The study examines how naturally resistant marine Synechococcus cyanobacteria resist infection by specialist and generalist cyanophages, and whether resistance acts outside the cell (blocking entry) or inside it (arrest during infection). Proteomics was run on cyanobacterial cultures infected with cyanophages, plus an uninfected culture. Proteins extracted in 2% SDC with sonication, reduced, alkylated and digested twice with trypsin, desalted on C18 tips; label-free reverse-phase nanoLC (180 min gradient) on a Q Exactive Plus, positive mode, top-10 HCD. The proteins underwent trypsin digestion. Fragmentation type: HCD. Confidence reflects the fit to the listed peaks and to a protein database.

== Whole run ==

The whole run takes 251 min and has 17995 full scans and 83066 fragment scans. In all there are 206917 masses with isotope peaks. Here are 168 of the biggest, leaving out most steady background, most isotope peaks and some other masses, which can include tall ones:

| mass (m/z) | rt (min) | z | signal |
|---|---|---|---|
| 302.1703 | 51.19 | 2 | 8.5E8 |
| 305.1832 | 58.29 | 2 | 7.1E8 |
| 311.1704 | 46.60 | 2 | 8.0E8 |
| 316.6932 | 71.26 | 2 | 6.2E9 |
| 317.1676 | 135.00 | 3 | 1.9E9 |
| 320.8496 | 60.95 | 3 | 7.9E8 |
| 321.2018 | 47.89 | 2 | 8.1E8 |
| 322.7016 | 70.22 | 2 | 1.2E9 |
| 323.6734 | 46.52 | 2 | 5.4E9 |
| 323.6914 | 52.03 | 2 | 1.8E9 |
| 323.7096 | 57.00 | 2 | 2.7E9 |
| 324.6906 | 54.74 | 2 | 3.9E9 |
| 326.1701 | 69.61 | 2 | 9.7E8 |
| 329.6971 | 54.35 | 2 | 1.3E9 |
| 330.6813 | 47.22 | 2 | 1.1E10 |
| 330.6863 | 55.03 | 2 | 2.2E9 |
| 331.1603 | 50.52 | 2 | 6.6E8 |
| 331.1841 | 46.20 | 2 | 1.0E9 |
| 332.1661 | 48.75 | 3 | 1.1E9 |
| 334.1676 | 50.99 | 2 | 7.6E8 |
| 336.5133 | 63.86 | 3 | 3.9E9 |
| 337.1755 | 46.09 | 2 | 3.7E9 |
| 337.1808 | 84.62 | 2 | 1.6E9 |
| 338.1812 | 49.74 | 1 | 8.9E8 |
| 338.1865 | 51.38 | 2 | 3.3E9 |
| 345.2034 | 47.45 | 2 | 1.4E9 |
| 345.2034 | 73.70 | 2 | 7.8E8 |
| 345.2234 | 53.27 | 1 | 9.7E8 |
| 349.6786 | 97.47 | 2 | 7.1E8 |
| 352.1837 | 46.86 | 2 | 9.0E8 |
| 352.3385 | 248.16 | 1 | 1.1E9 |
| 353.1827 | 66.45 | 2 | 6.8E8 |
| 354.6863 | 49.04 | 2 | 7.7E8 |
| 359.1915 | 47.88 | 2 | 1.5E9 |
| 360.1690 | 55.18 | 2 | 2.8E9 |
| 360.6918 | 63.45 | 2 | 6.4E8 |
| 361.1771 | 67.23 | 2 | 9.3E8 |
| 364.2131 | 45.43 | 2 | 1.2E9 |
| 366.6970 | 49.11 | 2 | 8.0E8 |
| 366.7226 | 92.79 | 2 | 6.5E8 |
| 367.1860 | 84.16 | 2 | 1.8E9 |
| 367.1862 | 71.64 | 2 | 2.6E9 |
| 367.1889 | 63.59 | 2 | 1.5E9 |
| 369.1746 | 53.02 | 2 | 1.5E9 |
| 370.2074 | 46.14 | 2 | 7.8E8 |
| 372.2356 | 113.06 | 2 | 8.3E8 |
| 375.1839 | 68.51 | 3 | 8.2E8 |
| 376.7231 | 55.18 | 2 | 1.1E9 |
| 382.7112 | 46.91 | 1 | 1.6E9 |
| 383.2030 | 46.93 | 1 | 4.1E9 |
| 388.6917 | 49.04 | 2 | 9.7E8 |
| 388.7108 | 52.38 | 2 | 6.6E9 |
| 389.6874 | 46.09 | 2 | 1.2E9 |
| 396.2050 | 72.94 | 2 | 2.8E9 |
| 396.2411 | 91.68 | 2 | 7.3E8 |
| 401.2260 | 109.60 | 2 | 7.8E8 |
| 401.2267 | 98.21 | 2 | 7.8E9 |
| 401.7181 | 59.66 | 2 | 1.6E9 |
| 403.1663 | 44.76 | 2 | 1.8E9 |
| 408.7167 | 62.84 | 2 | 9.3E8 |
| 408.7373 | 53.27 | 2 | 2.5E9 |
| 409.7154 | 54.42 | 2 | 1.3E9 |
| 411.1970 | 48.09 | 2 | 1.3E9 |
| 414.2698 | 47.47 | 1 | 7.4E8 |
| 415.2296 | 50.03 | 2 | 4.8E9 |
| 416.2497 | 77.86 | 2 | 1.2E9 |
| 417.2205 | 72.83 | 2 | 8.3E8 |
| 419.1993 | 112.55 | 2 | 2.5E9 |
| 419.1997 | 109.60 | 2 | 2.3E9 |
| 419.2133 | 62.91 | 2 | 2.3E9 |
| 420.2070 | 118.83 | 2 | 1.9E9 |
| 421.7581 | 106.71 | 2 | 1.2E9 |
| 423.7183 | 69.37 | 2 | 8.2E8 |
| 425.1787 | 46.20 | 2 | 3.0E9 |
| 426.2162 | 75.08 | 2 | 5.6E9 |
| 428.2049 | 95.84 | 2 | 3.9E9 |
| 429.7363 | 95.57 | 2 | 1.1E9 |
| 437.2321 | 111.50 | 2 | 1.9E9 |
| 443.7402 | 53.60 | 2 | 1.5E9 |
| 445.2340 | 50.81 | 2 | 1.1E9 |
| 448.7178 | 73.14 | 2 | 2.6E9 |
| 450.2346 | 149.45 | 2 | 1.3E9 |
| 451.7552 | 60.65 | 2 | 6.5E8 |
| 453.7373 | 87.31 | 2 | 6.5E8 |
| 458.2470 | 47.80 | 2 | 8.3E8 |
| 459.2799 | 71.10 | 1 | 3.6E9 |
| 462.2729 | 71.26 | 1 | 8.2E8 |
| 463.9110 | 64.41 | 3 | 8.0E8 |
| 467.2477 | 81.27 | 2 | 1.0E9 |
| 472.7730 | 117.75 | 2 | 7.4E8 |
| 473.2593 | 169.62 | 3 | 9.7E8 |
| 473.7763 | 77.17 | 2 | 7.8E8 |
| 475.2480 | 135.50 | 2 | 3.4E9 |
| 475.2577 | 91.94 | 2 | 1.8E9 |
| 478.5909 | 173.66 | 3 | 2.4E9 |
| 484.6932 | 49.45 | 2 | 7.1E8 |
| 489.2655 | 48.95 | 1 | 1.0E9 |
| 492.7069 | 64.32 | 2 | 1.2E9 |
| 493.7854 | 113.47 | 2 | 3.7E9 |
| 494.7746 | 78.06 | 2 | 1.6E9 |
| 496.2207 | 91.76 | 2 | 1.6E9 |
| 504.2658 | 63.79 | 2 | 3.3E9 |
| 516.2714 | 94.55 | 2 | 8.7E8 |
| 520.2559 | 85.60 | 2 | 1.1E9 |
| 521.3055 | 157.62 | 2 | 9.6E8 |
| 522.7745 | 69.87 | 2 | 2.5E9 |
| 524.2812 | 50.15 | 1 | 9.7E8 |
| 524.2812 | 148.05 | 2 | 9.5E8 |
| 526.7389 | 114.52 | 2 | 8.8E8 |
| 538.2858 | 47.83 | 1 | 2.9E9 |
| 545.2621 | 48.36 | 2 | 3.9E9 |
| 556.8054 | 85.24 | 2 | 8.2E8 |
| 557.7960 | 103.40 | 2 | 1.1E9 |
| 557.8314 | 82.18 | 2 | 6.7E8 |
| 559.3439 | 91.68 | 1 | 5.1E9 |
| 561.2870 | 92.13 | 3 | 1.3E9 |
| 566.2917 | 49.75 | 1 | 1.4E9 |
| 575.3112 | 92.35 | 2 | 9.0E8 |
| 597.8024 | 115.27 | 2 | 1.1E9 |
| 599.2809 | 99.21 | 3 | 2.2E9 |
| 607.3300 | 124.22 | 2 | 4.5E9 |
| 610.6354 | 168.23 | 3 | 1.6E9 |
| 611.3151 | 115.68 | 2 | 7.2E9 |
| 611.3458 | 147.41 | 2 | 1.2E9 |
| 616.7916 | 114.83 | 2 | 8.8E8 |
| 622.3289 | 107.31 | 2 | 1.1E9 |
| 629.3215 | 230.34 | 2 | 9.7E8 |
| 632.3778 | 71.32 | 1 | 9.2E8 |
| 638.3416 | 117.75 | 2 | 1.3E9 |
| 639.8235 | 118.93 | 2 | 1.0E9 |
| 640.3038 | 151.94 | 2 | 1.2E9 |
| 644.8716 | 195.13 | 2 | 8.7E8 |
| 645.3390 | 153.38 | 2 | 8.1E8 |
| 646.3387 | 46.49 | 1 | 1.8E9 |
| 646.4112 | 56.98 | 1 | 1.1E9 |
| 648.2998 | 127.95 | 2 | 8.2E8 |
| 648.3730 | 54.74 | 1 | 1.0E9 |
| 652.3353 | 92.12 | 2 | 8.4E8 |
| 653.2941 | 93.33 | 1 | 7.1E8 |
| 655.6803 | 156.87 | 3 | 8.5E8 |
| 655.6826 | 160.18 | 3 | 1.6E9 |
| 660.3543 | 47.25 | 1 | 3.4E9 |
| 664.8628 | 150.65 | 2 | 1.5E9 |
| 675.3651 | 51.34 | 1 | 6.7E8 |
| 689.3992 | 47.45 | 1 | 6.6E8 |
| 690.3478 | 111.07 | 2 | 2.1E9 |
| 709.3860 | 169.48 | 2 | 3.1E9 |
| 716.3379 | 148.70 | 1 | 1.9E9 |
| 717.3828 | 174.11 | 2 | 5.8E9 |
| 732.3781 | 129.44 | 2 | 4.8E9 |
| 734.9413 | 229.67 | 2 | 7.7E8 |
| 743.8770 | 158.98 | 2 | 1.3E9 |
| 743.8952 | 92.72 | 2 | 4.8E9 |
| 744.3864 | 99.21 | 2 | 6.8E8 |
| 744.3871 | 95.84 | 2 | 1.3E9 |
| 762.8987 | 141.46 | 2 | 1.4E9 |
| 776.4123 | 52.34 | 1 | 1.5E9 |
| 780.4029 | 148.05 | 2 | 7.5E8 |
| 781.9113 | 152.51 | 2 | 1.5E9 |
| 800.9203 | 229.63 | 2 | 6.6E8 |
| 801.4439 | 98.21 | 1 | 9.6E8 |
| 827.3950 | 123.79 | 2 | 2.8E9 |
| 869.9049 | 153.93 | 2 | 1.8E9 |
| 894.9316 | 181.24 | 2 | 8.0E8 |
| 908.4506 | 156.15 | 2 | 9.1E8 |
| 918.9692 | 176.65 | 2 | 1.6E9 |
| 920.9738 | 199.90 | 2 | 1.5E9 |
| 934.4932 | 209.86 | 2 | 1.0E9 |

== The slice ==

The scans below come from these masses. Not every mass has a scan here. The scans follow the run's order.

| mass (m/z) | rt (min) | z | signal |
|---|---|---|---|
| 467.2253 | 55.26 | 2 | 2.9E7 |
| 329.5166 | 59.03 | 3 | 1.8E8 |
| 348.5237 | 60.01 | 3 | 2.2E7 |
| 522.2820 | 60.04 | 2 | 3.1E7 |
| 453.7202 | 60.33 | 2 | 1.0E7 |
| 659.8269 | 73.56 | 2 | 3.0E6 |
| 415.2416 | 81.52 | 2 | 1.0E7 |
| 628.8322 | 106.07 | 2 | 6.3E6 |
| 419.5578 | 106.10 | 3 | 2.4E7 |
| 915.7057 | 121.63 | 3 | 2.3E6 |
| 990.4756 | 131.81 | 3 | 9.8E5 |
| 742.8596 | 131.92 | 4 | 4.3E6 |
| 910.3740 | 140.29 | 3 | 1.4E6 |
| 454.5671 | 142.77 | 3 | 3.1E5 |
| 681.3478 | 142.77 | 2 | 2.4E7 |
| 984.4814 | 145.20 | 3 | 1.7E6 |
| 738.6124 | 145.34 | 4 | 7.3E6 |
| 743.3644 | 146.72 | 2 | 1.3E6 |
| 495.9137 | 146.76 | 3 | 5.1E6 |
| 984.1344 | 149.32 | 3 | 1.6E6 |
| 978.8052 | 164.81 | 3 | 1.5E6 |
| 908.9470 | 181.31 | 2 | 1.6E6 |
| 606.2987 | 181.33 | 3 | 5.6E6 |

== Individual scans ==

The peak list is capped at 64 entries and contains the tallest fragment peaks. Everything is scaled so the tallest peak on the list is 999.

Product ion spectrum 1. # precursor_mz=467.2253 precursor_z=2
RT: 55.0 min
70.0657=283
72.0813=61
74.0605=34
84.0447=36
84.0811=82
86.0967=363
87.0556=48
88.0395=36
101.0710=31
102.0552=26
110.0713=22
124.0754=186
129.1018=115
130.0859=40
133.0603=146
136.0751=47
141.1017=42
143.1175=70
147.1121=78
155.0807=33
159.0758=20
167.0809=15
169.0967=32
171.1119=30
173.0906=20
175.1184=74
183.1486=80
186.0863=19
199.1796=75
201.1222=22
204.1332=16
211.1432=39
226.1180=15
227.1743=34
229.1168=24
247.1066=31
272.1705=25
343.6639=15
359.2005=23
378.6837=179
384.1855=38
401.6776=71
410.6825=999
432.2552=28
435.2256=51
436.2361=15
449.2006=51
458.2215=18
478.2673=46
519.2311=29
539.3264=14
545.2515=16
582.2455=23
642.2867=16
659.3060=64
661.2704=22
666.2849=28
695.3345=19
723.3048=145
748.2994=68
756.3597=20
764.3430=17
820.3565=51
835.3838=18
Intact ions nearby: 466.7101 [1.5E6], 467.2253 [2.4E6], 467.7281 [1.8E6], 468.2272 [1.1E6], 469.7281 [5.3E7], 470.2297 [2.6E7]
Hits: {"LPGSQM(ox)ER": 0.95}
Matched peaks: 175.1184 y1 | 666.2849 y5 | 723.3048 y6 | 820.3565 y7 | 410.6825 y7++ | 211.1432 b2 | 659.3060 y6-CH4SO | 756.3597 y7-CH4SO | 378.6837 y7-CH4SO++ | 401.6776 y7-H2O++ | 695.3345 b7-CH4SO | 183.1486 a2 | 435.2256 prec-CH4SO++ | 458.2215 prec-H2O++ | 155.0807 internal-PG | 70.0657 imm. P | 84.0447 imm. E-H2O | 86.0967 imm. L/I | 101.0710 imm. Q | 102.0552 imm. E

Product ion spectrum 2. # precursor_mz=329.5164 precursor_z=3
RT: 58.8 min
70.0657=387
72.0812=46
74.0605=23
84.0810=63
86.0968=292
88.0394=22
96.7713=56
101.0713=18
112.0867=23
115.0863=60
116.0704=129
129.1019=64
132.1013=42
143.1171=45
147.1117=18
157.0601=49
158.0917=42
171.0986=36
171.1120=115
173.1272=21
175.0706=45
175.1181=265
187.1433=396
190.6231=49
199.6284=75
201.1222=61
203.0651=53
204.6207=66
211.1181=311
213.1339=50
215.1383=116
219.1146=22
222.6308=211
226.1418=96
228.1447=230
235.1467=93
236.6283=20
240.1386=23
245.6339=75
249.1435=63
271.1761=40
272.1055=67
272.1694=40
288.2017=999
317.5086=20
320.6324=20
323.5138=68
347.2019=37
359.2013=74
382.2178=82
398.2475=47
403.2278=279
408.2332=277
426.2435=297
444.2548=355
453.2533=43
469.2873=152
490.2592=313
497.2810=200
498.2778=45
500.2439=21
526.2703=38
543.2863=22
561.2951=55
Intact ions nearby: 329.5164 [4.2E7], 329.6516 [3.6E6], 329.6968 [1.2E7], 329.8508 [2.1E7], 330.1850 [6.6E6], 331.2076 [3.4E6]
Hits: {"ARPTASDLR": 0.99}
Matched peaks: 175.1181 y1 | 288.2017 y2 | 403.2278 y3 | 490.2592 y4 | 245.6339 y4++ | 561.2951 y5 | 228.1447 b2 | 426.2435 b4 | 497.2810 b5 | 249.1435 b5++ | 158.0917 y1-NH3 | 271.1761 y2-NH3 | 236.6283 y4-H2O++ | 543.2863 y5-H2O | 211.1181 b2-NH3 | 408.2332 b4-H2O | 204.6207 b4-H2O++ | 240.1386 b5-H2O++ | 398.2475 a4 | 469.2873 a5 | 323.5138 prec-H2O+++ | 175.0706 internal-SD-CO | 203.0651 internal-SD | 70.0657 imm. P | 74.0605 imm. T | 86.0968 imm. L/I | 88.0394 imm. D | 112.0867 imm. R-NH3

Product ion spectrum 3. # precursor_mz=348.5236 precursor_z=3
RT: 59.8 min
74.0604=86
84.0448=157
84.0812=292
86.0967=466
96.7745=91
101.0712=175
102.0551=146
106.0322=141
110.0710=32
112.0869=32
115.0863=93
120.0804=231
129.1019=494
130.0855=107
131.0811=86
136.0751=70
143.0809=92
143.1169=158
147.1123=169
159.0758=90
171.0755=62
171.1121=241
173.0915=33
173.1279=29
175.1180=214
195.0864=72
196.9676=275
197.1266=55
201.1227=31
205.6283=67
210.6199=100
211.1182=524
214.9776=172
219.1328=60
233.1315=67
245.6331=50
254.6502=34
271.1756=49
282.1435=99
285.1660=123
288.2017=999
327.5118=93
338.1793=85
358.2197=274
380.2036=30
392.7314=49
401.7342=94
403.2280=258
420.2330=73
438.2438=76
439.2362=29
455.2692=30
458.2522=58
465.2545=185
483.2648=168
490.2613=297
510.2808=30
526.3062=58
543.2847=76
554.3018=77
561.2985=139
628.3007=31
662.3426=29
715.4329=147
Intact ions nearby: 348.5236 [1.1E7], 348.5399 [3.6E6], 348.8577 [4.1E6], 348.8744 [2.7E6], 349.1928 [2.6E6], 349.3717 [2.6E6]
Relative to scan 2, this peptide measures about 57.02 Da heavier. The peaks in common include scan 2's y1, y2, y3, y4, y4++ and y5. Moved by the same mass: that scan's b2 to 285.1660, b4 to 483.2648, b5 to 554.3018.
Hits: {"(cam)-ARPTASDLR": 0.85}
Matched peaks: 175.1180 y1 | 288.2017 y2 | 403.2280 y3 | 490.2613 y4 | 245.6331 y4++ | 561.2985 y5 | 662.3426 y6 | 380.2036 y7++ | 458.2522 y8++ | 285.1660 b2 | 483.2648 b4 | 554.3018 b5 | 271.1756 y2-NH3 | 543.2847 y5-H2O | 465.2545 b4-H2O | 233.1315 b4-H2O++ | 101.0712 a1 | 455.2692 a4 | 526.3062 a5 | 74.0604 imm. T | 86.0967 imm. L/I | 112.0869 imm. R-NH3

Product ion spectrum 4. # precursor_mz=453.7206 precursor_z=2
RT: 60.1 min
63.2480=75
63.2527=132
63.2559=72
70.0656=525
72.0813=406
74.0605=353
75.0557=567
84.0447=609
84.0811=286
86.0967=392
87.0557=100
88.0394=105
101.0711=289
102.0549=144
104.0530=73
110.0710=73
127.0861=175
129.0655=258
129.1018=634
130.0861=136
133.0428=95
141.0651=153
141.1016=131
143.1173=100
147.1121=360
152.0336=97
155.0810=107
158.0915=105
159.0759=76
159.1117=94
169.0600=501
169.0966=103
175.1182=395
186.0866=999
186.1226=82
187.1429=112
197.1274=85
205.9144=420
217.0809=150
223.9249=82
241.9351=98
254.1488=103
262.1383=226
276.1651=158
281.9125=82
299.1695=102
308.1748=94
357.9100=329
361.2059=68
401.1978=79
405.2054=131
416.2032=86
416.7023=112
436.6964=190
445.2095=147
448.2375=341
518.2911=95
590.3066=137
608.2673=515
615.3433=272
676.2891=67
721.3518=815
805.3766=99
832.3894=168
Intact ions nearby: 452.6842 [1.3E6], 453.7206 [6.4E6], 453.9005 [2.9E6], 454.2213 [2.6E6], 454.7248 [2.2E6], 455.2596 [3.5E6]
Hits: {"GQLC(cam)SVDK": 0.99}
Matched peaks: 147.1121 y1 | 262.1383 y2 | 361.2059 y3 | 448.2375 y4 | 608.2673 y5 | 721.3518 y6 | 186.0866 b2 | 299.1695 b3 | 129.1018 y1-H2O | 130.0861 y1-NH3 | 832.3894 y7-NH3 | 416.2032 y7-H2O++ | 169.0600 b2-NH3 | 158.0915 a2 | 445.2095 prec-NH3++ | 72.0813 imm. V | 84.0447 imm. Q-NH3 | 84.0811 imm. K-NH3 | 86.0967 imm. L/I | 88.0394 imm. D | 101.0711 imm. Q | 133.0428 imm. C(cam)

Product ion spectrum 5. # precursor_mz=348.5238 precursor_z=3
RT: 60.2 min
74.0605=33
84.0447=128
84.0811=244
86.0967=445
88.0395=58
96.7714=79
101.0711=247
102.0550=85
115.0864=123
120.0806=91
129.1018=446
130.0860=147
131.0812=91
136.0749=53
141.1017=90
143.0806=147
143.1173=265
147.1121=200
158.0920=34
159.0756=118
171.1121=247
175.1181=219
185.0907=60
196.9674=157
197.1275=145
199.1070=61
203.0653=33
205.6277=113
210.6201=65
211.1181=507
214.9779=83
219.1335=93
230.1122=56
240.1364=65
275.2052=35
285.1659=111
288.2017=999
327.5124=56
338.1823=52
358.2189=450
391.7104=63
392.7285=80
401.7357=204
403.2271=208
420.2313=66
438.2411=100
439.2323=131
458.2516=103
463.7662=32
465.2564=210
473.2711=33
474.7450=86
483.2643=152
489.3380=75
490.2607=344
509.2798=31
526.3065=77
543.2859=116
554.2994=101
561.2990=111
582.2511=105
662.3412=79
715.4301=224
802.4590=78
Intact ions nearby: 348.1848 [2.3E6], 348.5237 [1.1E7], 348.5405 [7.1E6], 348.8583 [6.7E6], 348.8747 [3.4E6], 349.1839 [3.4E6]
The same precursor as scan 3 and at about the same time. The peaks in common include that scan's b5, y1, y2, y3, y4, y5, y6 and y8++.
Hits: {"(cam)-ARPTASDLR": 0.85}
Matched peaks: 175.1181 y1 | 288.2017 y2 | 403.2271 y3 | 490.2607 y4 | 561.2990 y5 | 662.3412 y6 | 458.2516 y8++ | 285.1659 b2 | 483.2643 b4 | 554.2994 b5 | 158.0920 y1-NH3 | 543.2859 y5-H2O | 465.2564 b4-H2O | 101.0711 a1 | 526.3065 a5 | 74.0605 imm. T | 86.0967 imm. L/I | 88.0395 imm. D

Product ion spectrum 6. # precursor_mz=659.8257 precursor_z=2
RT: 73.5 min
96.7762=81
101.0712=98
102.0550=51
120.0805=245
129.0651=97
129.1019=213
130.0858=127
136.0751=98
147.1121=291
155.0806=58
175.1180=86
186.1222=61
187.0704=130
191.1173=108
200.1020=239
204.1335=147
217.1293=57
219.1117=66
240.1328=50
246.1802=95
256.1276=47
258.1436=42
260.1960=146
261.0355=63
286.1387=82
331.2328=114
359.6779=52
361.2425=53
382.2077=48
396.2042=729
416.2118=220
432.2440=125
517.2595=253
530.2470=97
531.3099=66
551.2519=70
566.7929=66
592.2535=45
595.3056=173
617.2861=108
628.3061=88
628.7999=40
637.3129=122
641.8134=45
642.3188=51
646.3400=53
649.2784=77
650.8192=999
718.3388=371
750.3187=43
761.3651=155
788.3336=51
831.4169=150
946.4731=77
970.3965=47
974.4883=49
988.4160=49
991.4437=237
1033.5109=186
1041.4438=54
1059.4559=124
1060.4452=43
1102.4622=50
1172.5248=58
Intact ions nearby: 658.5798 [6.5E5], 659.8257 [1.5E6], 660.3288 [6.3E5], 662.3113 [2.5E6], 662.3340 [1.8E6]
Hits: {"EGVSK(cam)DDAEALK": 0.75}
Matched peaks: 147.1121 y1 | 260.1960 y2 | 331.2328 y3 | 531.3099 y5 | 646.3400 y6 | 761.3651 y7 | 946.4731 y8 | 1033.5109 y9 | 517.2595 y9++ | 566.7929 y10++ | 595.3056 y11++ | 187.0704 b2 | 286.1387 b3 | 788.3336 b7 | 988.4160 b9 | 1059.4559 b10 | 129.1019 y1-H2O | 130.0858 y1-NH3 | 1041.4438 b10-H2O | 102.0550 a1 | 258.1436 a3 | 650.8192 prec-H2O++

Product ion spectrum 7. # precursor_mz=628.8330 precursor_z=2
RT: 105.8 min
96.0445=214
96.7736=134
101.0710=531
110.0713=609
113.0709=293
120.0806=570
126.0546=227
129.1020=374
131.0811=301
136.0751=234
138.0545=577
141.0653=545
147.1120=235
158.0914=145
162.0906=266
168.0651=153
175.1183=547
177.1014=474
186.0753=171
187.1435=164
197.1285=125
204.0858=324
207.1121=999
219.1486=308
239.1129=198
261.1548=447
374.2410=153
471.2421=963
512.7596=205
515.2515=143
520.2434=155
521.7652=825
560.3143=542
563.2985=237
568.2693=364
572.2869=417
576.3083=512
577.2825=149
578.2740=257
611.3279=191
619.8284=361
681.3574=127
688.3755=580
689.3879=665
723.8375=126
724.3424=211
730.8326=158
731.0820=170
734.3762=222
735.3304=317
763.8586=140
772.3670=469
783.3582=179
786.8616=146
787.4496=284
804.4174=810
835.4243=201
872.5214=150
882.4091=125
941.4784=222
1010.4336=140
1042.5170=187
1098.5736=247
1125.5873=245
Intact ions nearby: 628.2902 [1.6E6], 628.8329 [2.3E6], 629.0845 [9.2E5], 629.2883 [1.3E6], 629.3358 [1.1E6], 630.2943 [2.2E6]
Hits: {"LTTHDLGGLSSR": 0.99}
Matched peaks: 175.1183 y1 | 576.3083 y6 | 689.3879 y7 | 804.4174 y8 | 941.4784 y9 | 471.2421 y9++ | 1042.5170 y10 | 521.7652 y10++ | 572.2869 y11++ | 568.2693 b5 | 681.3574 b6 | 158.0914 y1-NH3 | 512.7596 y10-H2O++ | 197.1285 b2-H2O | 187.1435 a2 | 619.8284 prec-H2O++ | 110.0713 imm. H

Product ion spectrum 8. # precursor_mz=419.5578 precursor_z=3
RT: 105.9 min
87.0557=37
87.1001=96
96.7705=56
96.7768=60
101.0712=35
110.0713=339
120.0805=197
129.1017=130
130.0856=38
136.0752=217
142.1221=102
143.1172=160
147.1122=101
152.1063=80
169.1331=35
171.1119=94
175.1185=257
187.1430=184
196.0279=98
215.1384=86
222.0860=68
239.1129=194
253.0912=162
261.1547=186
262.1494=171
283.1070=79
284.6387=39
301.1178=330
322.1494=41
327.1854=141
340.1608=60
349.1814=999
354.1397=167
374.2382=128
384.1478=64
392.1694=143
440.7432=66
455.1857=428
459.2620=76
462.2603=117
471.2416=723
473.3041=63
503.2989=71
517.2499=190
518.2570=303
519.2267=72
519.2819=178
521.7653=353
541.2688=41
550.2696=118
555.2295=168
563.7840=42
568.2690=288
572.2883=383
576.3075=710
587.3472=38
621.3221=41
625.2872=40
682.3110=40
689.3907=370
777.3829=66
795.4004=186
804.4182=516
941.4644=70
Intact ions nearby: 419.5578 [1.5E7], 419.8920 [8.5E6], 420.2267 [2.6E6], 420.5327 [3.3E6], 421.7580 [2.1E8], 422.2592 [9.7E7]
Same neutral mass as scan 7, at another charge and at about the same time. The peaks in common include scan 7's b5, y1, y6, y7, y8, y9++, y10++ and y11++.
Hits: {"LTTHDLGGLSSR": 0.99}
Matched peaks: 175.1185 y1 | 262.1494 y2 | 349.1814 y3 | 462.2603 y4 | 519.2819 y5 | 576.3075 y6 | 689.3907 y7 | 804.4182 y8 | 471.2416 y9++ | 521.7653 y10++ | 572.2883 y11++ | 215.1384 b2 | 568.2690 b5 | 284.6387 b5++ | 795.4004 b8 | 777.3829 b8-H2O | 187.1430 a2 | 143.1172 internal-LG-CO | 171.1119 internal-LG | 239.1129 internal-TH | 253.0912 internal-HD | 322.1494 internal-TTH-H2O | 340.1608 internal-TTH | 354.1397 internal-THD | 455.1857 internal-TTHD | 110.0713 imm. H

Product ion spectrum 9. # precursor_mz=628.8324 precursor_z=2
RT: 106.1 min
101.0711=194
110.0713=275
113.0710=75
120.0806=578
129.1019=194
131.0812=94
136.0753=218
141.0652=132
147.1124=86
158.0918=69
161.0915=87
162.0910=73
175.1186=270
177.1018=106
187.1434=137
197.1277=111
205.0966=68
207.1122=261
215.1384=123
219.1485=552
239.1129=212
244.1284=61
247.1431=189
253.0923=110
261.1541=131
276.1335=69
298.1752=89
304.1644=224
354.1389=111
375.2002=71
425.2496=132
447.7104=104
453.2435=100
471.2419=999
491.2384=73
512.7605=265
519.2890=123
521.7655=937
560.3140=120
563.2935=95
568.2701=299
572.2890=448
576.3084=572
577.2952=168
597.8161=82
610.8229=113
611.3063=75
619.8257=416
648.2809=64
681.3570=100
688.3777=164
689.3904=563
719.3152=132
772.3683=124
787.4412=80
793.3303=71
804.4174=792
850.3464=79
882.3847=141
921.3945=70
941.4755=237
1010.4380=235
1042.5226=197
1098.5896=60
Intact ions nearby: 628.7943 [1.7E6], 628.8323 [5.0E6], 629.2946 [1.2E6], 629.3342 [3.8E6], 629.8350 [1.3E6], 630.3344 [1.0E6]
Same precursor as scan 7 and at about the same time. Recurring here: scan 7's y6, y7, y8, y9, y9++, y10, y10++ and y11++.
Hits: {"LTTHDLGGLSSR": 0.99}
Matched peaks: 175.1186 y1 | 519.2890 y5 | 576.3084 y6 | 689.3904 y7 | 804.4174 y8 | 941.4755 y9 | 471.2419 y9++ | 1042.5226 y10 | 521.7655 y10++ | 572.2890 y11++ | 215.1384 b2 | 453.2435 b4 | 568.2701 b5 | 681.3570 b6 | 158.0918 y1-NH3 | 512.7605 y10-H2O++ | 197.1277 b2-H2O | 298.1752 b3-H2O | 187.1434 a2 | 425.2496 a4 | 619.8257 prec-H2O++ | 239.1129 internal-TH | 253.0923 internal-HD | 354.1389 internal-THD | 110.0713 imm. H

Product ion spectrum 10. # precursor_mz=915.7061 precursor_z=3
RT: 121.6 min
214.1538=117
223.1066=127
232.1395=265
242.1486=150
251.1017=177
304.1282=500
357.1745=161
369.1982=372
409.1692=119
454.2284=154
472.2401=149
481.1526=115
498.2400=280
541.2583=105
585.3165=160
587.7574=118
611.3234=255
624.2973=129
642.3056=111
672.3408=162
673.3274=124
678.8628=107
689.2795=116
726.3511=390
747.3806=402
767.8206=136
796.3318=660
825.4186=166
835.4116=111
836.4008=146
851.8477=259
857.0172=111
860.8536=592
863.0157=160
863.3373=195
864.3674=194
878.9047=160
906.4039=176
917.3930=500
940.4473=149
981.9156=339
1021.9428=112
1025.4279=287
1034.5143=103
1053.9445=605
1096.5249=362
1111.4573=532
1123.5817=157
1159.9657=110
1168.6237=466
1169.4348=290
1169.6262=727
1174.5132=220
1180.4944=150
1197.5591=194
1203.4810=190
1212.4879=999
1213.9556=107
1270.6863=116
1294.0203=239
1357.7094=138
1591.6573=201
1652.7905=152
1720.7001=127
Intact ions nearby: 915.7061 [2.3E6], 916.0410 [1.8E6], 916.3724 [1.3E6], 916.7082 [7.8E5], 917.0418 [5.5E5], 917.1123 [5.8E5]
Hits: {"GTYSDDGSEIEGGSSESM(ox)DVDLEHGR": 0.99}
Matched peaks: 232.1395 y2 | 369.1982 y3 | 498.2400 y4 | 611.3234 y5 | 726.3511 y6 | 825.4186 y7 | 940.4473 y8 | 1174.5132 y10 | 587.7574 y10++ | 767.8206 y14++ | 1591.6573 y15 | 796.3318 y15++ | 1720.7001 y16 | 860.8536 y16++ | 917.3930 y17++ | 981.9156 y18++ | 1025.4279 y19++ | 1053.9445 y20++ | 1111.4573 y21++ | 1212.4879 y23++ | 1294.0203 y24++ | 863.0157 y24+++ | 409.1692 b4 | 851.8477 y16-H2O++ | 1021.9428 y20-CH4SO++ | 1159.9657 y22-H2O++ | 1180.4944 y23-CH4SO++ | 1203.4810 y23-H2O++ | 304.1282 b3-H2O | 223.1066 internal-YS-CO | 251.1017 internal-YS | 357.1745 internal-IEGG | 481.1526 internal-YSDD

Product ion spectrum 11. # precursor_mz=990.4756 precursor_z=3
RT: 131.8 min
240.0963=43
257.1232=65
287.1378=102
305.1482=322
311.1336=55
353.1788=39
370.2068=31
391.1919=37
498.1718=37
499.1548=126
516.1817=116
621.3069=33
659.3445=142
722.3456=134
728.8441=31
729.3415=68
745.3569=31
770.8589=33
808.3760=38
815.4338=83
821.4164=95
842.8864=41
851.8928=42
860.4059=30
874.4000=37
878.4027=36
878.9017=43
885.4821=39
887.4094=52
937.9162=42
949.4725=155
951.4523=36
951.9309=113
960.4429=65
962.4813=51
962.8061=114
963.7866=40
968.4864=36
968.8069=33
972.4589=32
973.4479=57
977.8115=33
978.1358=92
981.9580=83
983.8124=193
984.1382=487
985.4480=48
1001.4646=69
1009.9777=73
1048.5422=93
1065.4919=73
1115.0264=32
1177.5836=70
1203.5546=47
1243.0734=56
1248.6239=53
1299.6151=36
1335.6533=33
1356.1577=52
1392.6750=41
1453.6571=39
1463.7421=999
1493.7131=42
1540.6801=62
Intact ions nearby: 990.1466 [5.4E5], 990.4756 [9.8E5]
Hits: {"QQLINSHQTHATDTGSAEVQVAM(ox)LSER picked at isotope +2": 0.95, "QQLINTHQTHGTDTGSAEVQVAM(ox)LSER picked at isotope +2": 0.05}
The evidence is split between these peptides.
Matched peaks (first sequence): 391.1919 y3 | 722.3456 y6 | 1048.5422 y9 | 1177.5836 y10 | 1248.6239 y11 | 1335.6533 y12 | 1392.6750 y13 | 1493.7131 y14 | 1243.0734 y23++ | 1299.6151 y24++ | 1356.1577 y25++ | 257.1232 b2 | 370.2068 b3 | 821.4164 b7 | 949.4725 b8 | 860.4059 b16++ | 960.4429 b18++ | 1009.9777 b19++ | 287.1378 y2-NH3 | 885.4821 y8-CH4SO | 240.0963 b2-NH3 | 353.1788 b3-NH3 | 621.3069 b11-NH3++ | 728.8441 b13-H2O++ | 729.3415 b13-NH3++ | 808.3760 b15-NH3++ | 851.8928 b16-NH3++ | 887.4094 b17-NH3++ | 951.9309 b18-NH3++ | 1001.4646 b19-NH3++ | 1065.4919 b20-NH3++ | 1115.0264 b21-NH3++ | 983.8124 prec-H2O+++ | 984.1382 prec-NH3+++

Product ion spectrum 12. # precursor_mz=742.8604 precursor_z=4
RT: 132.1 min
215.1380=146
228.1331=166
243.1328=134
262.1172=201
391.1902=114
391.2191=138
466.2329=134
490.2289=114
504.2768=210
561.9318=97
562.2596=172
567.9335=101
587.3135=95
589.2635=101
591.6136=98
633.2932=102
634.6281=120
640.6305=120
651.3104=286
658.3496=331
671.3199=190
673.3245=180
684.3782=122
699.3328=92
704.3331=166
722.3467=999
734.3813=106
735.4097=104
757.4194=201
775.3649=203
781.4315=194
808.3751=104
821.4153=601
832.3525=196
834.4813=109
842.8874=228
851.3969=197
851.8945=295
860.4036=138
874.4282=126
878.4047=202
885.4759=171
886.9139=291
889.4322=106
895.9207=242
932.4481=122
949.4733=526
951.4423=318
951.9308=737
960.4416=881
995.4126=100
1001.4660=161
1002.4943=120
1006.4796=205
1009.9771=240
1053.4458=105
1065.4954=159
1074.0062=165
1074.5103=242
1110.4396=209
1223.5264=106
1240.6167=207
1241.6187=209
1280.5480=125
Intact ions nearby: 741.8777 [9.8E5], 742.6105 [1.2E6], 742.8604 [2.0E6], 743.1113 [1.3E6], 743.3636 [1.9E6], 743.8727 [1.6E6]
Hits: {"QQLINSHQTHATDTGSAEVQVAM(ox)LSER picked at isotope +1": 0.80, "QQLINTHQTHGTDTGSAEVQVAM(ox)LSER picked at isotope +1": 0.10}
The evidence is split between these peptides.
Matched peaks (first sequence): 391.1902 y3 | 504.2768 y4 | 651.3104 y5 | 722.3467 y6 | 821.4153 b7 | 949.4733 b8 | 860.4036 b16++ | 895.9207 b17++ | 960.4416 b18++ | 640.6305 b18+++ | 1009.9771 b19++ | 1074.0062 b20++ | 587.3135 y5-CH4SO | 658.3496 y6-CH4SO | 704.3331 y6-H2O | 757.4194 y7-CH4SO | 885.4759 y8-CH4SO | 932.4481 b8-NH3 | 1240.6167 b11-H2O | 808.3751 b15-NH3++ | 851.3969 b16-H2O++ | 851.8945 b16-NH3++ | 886.9139 b17-H2O++ | 951.4423 b18-H2O++ | 951.9308 b18-NH3++ | 1001.4660 b19-NH3++ | 1065.4954 b20-NH3++ | 228.1331 internal-IN | 1074.5103 b20++ isotope | 1241.6187 b11-H2O isotope

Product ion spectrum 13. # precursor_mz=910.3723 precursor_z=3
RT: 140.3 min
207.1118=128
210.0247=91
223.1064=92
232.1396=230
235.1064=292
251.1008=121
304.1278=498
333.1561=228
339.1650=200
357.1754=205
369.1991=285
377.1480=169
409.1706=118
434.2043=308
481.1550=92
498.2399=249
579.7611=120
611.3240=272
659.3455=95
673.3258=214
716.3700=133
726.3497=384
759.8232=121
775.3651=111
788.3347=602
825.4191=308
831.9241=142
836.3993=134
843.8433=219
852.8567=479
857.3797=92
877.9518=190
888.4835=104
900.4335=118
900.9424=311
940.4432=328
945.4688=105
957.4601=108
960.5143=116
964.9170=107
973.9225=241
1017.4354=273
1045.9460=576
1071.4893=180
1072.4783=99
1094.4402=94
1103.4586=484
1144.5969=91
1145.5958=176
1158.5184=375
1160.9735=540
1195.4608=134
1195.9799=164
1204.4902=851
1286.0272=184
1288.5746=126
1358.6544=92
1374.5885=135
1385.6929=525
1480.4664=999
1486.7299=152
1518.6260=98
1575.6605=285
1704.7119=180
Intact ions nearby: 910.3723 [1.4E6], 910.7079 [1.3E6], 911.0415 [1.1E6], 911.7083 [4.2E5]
Compared with scan 10, the neutral mass is about 16.00 Da lighter. The peaks in common include scan 10's b4, y2, y3, y4, y5, y6, y7 and y8. Shifted by that mass, divided by the ion's charge: scan 10's y10 to 1158.5184, y10++ to 579.7611, y14++ to 759.8232, y15 to 1575.6605, y15++ to 788.3347.
Hits: {"GTYSDDGSEIEGGSSESMDVDLEHGR": 0.99}
Matched peaks: 232.1396 y2 | 369.1991 y3 | 498.2399 y4 | 611.3240 y5 | 726.3497 y6 | 825.4191 y7 | 940.4432 y8 | 1071.4893 y9 | 1158.5184 y10 | 579.7611 y10++ | 1374.5885 y12 | 759.8232 y14++ | 1575.6605 y15 | 788.3347 y15++ | 1704.7119 y16 | 852.8567 y16++ | 973.9225 y18++ | 1017.4354 y19++ | 1045.9460 y20++ | 1103.4586 y21++ | 1160.9735 y22++ | 1204.4902 y23++ | 1286.0272 y24++ | 409.1706 b4 | 843.8433 y16-H2O++ | 964.9170 y18-H2O++ | 1195.9799 y23-NH3++ | 304.1278 b3-H2O | 223.1064 internal-YS-CO | 251.1008 internal-YS | 357.1754 internal-IEGG | 481.1550 internal-YSDD

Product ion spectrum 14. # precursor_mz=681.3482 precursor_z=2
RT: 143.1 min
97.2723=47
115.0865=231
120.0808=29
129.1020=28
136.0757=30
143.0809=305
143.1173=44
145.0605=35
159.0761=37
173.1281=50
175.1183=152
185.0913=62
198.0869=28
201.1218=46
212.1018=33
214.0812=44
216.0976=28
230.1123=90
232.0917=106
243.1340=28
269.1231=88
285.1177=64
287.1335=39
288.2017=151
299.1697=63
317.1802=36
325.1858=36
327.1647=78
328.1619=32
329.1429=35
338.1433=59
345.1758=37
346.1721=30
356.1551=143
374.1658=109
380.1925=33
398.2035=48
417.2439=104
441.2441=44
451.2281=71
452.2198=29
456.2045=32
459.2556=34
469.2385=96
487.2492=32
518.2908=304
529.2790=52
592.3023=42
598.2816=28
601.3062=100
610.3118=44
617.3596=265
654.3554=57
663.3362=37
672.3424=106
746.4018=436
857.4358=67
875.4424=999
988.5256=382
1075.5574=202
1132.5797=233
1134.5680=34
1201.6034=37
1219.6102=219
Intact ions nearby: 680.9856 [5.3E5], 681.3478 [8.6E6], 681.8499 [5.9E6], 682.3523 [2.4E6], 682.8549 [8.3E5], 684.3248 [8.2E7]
Hits: {"AASGSIEEVTELR": 0.99}
Matched peaks: 175.1183 y1 | 288.2017 y2 | 417.2439 y3 | 518.2908 y4 | 617.3596 y5 | 746.4018 y6 | 875.4424 y7 | 988.5256 y8 | 1075.5574 y9 | 1132.5797 y10 | 1219.6102 y11 | 610.3118 y11++ | 143.0809 b2 | 230.1123 b3 | 287.1335 b4 | 374.1658 b5 | 487.2492 b6 | 857.4358 y7-H2O | 529.2790 y9-H2O++ | 1201.6034 y11-H2O | 601.3062 y11-H2O++ | 212.1018 b3-H2O | 269.1231 b4-H2O | 356.1551 b5-H2O | 469.2385 b6-H2O | 598.2816 b7-H2O | 115.0865 a2 | 346.1721 a5 | 459.2556 a6 | 672.3424 prec-H2O++ | 145.0605 internal-SG | 159.0761 internal-AS | 173.1281 internal-SI-CO | 198.0869 internal-ASG-H2O | 201.1218 internal-SI | 214.0812 internal-SGS-H2O | 216.0976 internal-ASG | 232.0917 internal-SGS | 243.1340 internal-IE | 345.1758 internal-SGSI

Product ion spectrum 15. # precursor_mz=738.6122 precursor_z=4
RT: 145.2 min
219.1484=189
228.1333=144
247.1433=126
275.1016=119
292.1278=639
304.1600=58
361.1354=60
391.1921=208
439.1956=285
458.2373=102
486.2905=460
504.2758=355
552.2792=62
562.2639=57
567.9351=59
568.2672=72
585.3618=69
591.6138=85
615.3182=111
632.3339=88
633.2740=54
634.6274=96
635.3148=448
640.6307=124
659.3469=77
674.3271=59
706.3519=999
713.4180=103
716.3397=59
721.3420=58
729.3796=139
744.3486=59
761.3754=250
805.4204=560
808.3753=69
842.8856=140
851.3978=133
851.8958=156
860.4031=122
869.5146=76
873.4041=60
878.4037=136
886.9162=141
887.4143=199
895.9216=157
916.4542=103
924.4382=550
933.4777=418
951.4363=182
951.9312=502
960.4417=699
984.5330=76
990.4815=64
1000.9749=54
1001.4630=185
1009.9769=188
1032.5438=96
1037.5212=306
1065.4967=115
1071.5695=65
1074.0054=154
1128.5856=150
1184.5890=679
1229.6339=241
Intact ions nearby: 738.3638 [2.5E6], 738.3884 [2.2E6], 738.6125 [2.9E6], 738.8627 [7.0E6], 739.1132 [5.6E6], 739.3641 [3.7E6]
Hits: {"QQLINTHQTHGTDTGSAEVQVAMLSER": 0.70, "QQLINSHQTHATDTGSAEVQVAMLSER": 0.20}
The evidence is split between these peptides.
Matched peaks (first sequence): 304.1600 y2 | 391.1921 y3 | 504.2758 y4 | 635.3148 y5 | 706.3519 y6 | 805.4204 y7 | 933.4777 y8 | 1032.5438 y9 | 860.4031 b16++ | 895.9216 b17++ | 960.4417 b18++ | 640.6307 b18+++ | 1009.9769 b19++ | 1074.0054 b20++ | 716.3397 b20+++ | 916.4542 y8-NH3 | 458.2373 y8-H2O++ | 808.3753 b15-NH3++ | 851.3978 b16-H2O++ | 851.8958 b16-NH3++ | 886.9162 b17-H2O++ | 887.4143 b17-NH3++ | 951.4363 b18-H2O++ | 951.9312 b18-NH3++ | 1000.9749 b19-H2O++ | 1001.4630 b19-NH3++ | 1065.4967 b20-NH3++ | 228.1333 internal-IN | 361.1354 internal-DTGS

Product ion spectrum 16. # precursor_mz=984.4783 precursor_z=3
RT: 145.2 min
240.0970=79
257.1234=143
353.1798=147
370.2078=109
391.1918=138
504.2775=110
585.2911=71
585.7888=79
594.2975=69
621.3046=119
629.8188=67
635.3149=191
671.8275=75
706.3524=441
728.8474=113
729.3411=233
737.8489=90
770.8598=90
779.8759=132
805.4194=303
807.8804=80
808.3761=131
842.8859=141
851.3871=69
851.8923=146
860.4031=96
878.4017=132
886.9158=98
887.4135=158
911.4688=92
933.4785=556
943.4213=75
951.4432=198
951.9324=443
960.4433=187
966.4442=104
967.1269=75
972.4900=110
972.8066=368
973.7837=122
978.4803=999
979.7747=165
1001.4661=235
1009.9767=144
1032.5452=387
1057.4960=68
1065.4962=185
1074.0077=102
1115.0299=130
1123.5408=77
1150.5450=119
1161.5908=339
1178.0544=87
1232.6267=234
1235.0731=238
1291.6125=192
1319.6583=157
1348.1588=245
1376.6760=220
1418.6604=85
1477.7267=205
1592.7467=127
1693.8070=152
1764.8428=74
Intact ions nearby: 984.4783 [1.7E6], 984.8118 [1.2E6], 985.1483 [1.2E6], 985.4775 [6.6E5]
Hits: {"QQLINSHQTHATDTGSAEVQVAMLSER": 0.99}
Matched peaks: 391.1918 y3 | 504.2775 y4 | 635.3149 y5 | 706.3524 y6 | 805.4194 y7 | 933.4785 y8 | 1032.5452 y9 | 1161.5908 y10 | 1232.6267 y11 | 1319.6583 y12 | 1376.6760 y13 | 1477.7267 y14 | 1592.7467 y15 | 1693.8070 y16 | 1764.8428 y17 | 951.4432 y18++ | 1178.0544 y22++ | 1235.0731 y23++ | 1291.6125 y24++ | 1348.1588 y25++ | 257.1234 b2 | 370.2078 b3 | 594.2975 b10++ | 629.8188 b11++ | 737.8489 b13++ | 860.4031 b16++ | 960.4433 b18++ | 1009.9767 b19++ | 1074.0077 b20++ | 1123.5408 b21++ | 1057.4960 y20-NH3++ | 240.0970 b2-NH3 | 353.1798 b3-NH3 | 585.2911 b10-H2O++ | 585.7888 b10-NH3++ | 621.3046 b11-NH3++ | 671.8275 b12-NH3++ | 728.8474 b13-H2O++ | 729.3411 b13-NH3++ | 807.8804 b15-H2O++ | 808.3761 b15-NH3++ | 851.8923 b16-NH3++ | 886.9158 b17-H2O++ | 887.4135 b17-NH3++ | 951.9324 b18-NH3++ | 1001.4661 b19-NH3++ | 1065.4962 b20-NH3++ | 1115.0299 b21-NH3++ | 1150.5450 b22-NH3++ | 978.4803 prec-H2O+++

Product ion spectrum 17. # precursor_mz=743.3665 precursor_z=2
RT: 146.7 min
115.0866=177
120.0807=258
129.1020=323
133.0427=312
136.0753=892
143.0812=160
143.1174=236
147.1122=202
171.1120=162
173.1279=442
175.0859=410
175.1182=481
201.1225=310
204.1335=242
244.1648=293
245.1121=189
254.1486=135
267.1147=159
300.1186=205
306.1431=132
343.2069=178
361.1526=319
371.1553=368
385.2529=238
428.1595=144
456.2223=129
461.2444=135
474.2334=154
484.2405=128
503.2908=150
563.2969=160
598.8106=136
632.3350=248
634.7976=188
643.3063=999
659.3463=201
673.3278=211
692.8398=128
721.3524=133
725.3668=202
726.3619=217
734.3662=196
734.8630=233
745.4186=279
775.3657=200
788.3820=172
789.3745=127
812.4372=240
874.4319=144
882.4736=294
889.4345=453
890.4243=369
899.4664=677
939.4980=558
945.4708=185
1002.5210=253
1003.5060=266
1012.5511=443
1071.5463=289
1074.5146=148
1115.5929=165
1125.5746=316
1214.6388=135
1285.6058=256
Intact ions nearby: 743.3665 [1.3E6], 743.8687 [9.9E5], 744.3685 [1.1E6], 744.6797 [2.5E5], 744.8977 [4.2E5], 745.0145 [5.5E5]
Hits: {"TVC(cam)WGHLETLNR": 0.99}
Matched peaks: 175.1182 y1 | 503.2908 y4 | 632.3350 y5 | 745.4186 y6 | 882.4736 y7 | 939.4980 y8 | 1125.5746 y9 | 563.2969 y9++ | 1285.6058 y10 | 643.3063 y10++ | 692.8398 y11++ | 201.1225 b2 | 361.1526 b3 | 371.1553 b6++ | 461.2444 y8-H2O++ | 634.7976 y10-NH3++ | 173.1279 a2 | 133.0427 imm. C(cam)

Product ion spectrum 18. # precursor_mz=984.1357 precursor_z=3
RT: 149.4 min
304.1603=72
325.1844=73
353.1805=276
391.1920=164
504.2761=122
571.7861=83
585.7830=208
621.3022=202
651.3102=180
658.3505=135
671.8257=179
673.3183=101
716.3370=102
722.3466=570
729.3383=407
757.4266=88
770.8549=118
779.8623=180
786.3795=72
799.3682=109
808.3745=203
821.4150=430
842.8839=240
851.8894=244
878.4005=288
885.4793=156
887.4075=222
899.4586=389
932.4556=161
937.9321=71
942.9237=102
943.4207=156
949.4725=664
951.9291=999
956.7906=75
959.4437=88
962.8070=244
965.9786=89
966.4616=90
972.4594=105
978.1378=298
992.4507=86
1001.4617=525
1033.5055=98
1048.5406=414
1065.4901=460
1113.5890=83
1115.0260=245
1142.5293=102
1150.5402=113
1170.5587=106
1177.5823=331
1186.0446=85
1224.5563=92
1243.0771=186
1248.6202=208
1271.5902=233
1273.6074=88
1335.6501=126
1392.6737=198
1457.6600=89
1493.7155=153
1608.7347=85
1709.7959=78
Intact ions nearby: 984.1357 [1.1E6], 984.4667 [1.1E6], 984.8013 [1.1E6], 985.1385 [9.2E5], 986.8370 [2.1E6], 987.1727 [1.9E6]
Hits: {"(pyro)-QQLINSHQTHATDTGSAEVQVAM(ox)LSER": 0.99}
Matched peaks: 304.1603 y2 | 391.1920 y3 | 504.2761 y4 | 651.3102 y5 | 722.3466 y6 | 821.4150 y7 | 949.4725 y8 | 1048.5406 y9 | 1177.5823 y10 | 1248.6202 y11 | 1335.6501 y12 | 1392.6737 y13 | 1493.7155 y14 | 1608.7347 y15 | 1709.7959 y16 | 959.4437 y18++ | 1142.5293 y21++ | 1186.0446 y22++ | 1243.0771 y23++ | 353.1805 b3 | 932.4556 b8 | 1033.5055 b9 | 1170.5587 b10 | 585.7830 b10++ | 621.3022 b11++ | 671.8257 b12++ | 1457.6600 b13 | 729.3383 b13++ | 779.8623 b14++ | 808.3745 b15++ | 851.8894 b16++ | 887.4075 b17++ | 951.9291 b18++ | 1001.4617 b19++ | 1065.4901 b20++ | 1115.0260 b21++ | 1150.5402 b22++ | 658.3505 y6-CH4SO | 885.4793 y8-CH4SO | 1113.5890 y10-CH4SO | 786.3795 b7-H2O | 770.8549 b14-H2O++ | 799.3682 b15-H2O++ | 842.8839 b16-H2O++ | 878.4005 b17-H2O++ | 942.9237 b18-H2O++ | 943.4207 b18-NH3++ | 992.4507 b19-H2O++ | 1271.5902 b24-H2O++ | 325.1844 a3 | 978.1378 prec-H2O+++

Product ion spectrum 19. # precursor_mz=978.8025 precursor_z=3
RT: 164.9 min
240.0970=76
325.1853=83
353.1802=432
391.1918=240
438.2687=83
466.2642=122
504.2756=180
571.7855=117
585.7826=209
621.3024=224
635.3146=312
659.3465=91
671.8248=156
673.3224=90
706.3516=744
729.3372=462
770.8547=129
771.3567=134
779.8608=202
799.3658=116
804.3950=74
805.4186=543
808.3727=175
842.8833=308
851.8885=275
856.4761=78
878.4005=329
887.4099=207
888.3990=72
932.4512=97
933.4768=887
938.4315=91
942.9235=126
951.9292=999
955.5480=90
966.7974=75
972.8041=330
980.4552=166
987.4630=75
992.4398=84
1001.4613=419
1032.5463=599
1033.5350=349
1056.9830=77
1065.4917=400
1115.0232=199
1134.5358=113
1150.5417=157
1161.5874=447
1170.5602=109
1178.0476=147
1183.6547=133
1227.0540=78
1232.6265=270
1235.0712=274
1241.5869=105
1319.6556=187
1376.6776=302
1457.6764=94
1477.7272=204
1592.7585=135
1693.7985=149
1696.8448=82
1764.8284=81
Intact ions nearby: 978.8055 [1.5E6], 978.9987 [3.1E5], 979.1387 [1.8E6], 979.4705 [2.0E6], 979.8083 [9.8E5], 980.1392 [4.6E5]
Relative to scan 18, this peptide measures about 16.00 Da lighter. Shared peaks include that scan's b17++, b18++, b19++, b20++, b21++, b22++, y3 and y4. Moved by the same mass: scan 18's y5 to 635.3146, y6 to 706.3516, y7 to 805.4186, y8 to 933.4768, y9 to 1032.5463.
Hits: {"(pyro)-QQLINSHQTHATDTGSAEVQVAMLSER": 0.99}
Matched peaks: 391.1918 y3 | 504.2756 y4 | 635.3146 y5 | 706.3516 y6 | 805.4186 y7 | 933.4768 y8 | 1032.5463 y9 | 1161.5874 y10 | 1232.6265 y11 | 1319.6556 y12 | 1376.6776 y13 | 1477.7272 y14 | 1592.7585 y15 | 1693.7985 y16 | 1764.8284 y17 | 1134.5358 y21++ | 1178.0476 y22++ | 1235.0712 y23++ | 240.0970 b2 | 353.1802 b3 | 466.2642 b4 | 804.3950 b7 | 932.4512 b8 | 1170.5602 b10 | 585.7826 b10++ | 1241.5869 b11 | 621.3024 b11++ | 671.8248 b12++ | 1457.6764 b13 | 729.3372 b13++ | 779.8608 b14++ | 808.3727 b15++ | 851.8885 b16++ | 887.4099 b17++ | 951.9292 b18++ | 1001.4613 b19++ | 1065.4917 b20++ | 1115.0232 b21++ | 1150.5417 b22++ | 770.8547 b14-H2O++ | 799.3658 b15-H2O++ | 842.8833 b16-H2O++ | 878.4005 b17-H2O++ | 942.9235 b18-H2O++ | 1056.9830 b20-NH3++ | 325.1853 a3 | 438.2687 a4 | 972.8041 prec-H2O+++ | 771.3567 b14-H2O++ isotope

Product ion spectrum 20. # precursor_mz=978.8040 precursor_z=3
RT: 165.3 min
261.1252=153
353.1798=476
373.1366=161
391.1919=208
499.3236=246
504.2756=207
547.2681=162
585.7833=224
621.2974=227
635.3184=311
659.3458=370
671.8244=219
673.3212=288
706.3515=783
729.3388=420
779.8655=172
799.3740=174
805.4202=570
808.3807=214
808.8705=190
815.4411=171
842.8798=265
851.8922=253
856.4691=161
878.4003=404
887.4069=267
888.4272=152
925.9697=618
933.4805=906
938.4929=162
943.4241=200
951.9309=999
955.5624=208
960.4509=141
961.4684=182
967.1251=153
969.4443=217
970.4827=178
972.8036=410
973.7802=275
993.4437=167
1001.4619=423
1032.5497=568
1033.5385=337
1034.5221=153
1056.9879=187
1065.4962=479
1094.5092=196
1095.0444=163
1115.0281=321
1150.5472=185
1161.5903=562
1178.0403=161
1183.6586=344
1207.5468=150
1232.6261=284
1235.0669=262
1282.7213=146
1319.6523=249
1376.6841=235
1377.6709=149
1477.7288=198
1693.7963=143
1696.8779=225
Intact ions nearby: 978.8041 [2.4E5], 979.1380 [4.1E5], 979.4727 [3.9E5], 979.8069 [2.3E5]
The same precursor as scan 19 and at about the same time. The peaks in common include that scan's y10, y11, y12, y13, y14, y16, y22++ and y23++.
Hits: {"(pyro)-QQLINSHQTHATDTGSAEVQVAMLSER": 0.99}
Matched peaks: 391.1919 y3 | 504.2756 y4 | 635.3184 y5 | 706.3515 y6 | 805.4202 y7 | 933.4805 y8 | 1032.5497 y9 | 1161.5903 y10 | 1232.6261 y11 | 1319.6523 y12 | 1376.6841 y13 | 1477.7288 y14 | 1693.7963 y16 | 1178.0403 y22++ | 1235.0669 y23++ | 353.1798 b3 | 585.7833 b10++ | 621.2974 b11++ | 671.8244 b12++ | 729.3388 b13++ | 779.8655 b14++ | 808.3807 b15++ | 851.8922 b16++ | 887.4069 b17++ | 951.9309 b18++ | 1001.4619 b19++ | 1065.4962 b20++ | 1115.0281 b21++ | 1150.5472 b22++ | 799.3740 b15-H2O++ | 842.8798 b16-H2O++ | 878.4003 b17-H2O++ | 943.4241 b18-NH3++ | 1056.9879 b20-NH3++ | 1207.5468 b23-NH3++ | 972.8036 prec-H2O+++

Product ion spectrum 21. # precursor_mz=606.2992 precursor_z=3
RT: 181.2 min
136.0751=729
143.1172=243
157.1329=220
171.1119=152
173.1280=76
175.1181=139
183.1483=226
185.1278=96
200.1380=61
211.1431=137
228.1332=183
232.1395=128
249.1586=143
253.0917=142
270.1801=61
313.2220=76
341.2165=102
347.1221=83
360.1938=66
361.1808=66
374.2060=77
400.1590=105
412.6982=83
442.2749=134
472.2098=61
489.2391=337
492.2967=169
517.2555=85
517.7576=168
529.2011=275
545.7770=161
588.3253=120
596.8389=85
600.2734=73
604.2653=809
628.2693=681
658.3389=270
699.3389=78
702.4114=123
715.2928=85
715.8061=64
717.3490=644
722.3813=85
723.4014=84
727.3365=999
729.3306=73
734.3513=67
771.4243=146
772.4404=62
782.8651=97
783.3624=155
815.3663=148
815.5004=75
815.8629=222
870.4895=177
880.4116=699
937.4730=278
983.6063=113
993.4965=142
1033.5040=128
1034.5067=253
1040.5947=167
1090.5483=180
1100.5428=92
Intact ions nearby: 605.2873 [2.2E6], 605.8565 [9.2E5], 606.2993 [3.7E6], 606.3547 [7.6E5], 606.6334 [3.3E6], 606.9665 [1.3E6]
Hits: {"DHFEVVPLYIDQEGR": 0.99}
Matched peaks: 175.1181 y1 | 232.1395 y2 | 361.1808 y3 | 489.2391 y4 | 604.2653 y5 | 717.3490 y6 | 880.4116 y7 | 993.4965 y8 | 1090.5483 y9 | 545.7770 y9++ | 253.0917 b2 | 400.1590 b3 | 529.2011 b4 | 628.2693 b5 | 727.3365 b6 | 412.6982 b7++ | 937.4730 b8 | 1100.5428 b9 | 472.2098 y4-NH3 | 699.3389 y6-H2O | 600.2734 a5 | 183.1483 internal-PL-CO | 211.1431 internal-PL | 374.2060 internal-PLY | 136.0751 imm. Y

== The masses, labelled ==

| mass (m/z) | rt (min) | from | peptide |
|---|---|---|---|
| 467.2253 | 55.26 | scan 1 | LPGSQM(ox)ER |
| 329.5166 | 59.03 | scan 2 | ARPTASDLR |
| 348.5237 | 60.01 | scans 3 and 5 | (cam)-ARPTASDLR |
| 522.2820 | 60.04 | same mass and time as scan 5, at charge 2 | (cam)-ARPTASDLR |
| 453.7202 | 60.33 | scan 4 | GQLC(cam)SVDK |
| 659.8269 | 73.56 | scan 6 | EGVSK(cam)DDAEALK (uncertain) |
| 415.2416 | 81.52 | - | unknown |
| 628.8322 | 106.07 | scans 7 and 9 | LTTHDLGGLSSR |
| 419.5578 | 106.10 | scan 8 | LTTHDLGGLSSR |
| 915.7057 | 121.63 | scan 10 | GTYSDDGSEIEGGSSESM(ox)DVDLEHGR |
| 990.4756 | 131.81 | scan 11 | QQLINSHQTHATDTGSAEVQVAM(ox)LSER picked at isotope +2 |
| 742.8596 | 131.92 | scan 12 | QQLINSHQTHATDTGSAEVQVAM(ox)LSER picked at isotope +1 (uncertain) |
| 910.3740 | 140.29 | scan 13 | GTYSDDGSEIEGGSSESMDVDLEHGR |
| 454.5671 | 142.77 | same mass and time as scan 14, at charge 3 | AASGSIEEVTELR |
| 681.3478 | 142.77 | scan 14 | AASGSIEEVTELR |
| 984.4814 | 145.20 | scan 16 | QQLINSHQTHATDTGSAEVQVAMLSER |
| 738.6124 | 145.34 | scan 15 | QQLINTHQTHGTDTGSAEVQVAMLSER (uncertain) |
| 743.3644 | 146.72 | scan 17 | TVC(cam)WGHLETLNR |
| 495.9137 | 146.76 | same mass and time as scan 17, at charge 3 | TVC(cam)WGHLETLNR |
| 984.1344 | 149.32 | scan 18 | (pyro)-QQLINSHQTHATDTGSAEVQVAM(ox)LSER |
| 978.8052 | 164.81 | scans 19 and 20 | (pyro)-QQLINSHQTHATDTGSAEVQVAMLSER |
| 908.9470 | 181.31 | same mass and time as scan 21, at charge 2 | DHFEVVPLYIDQEGR |
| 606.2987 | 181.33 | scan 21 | DHFEVVPLYIDQEGR |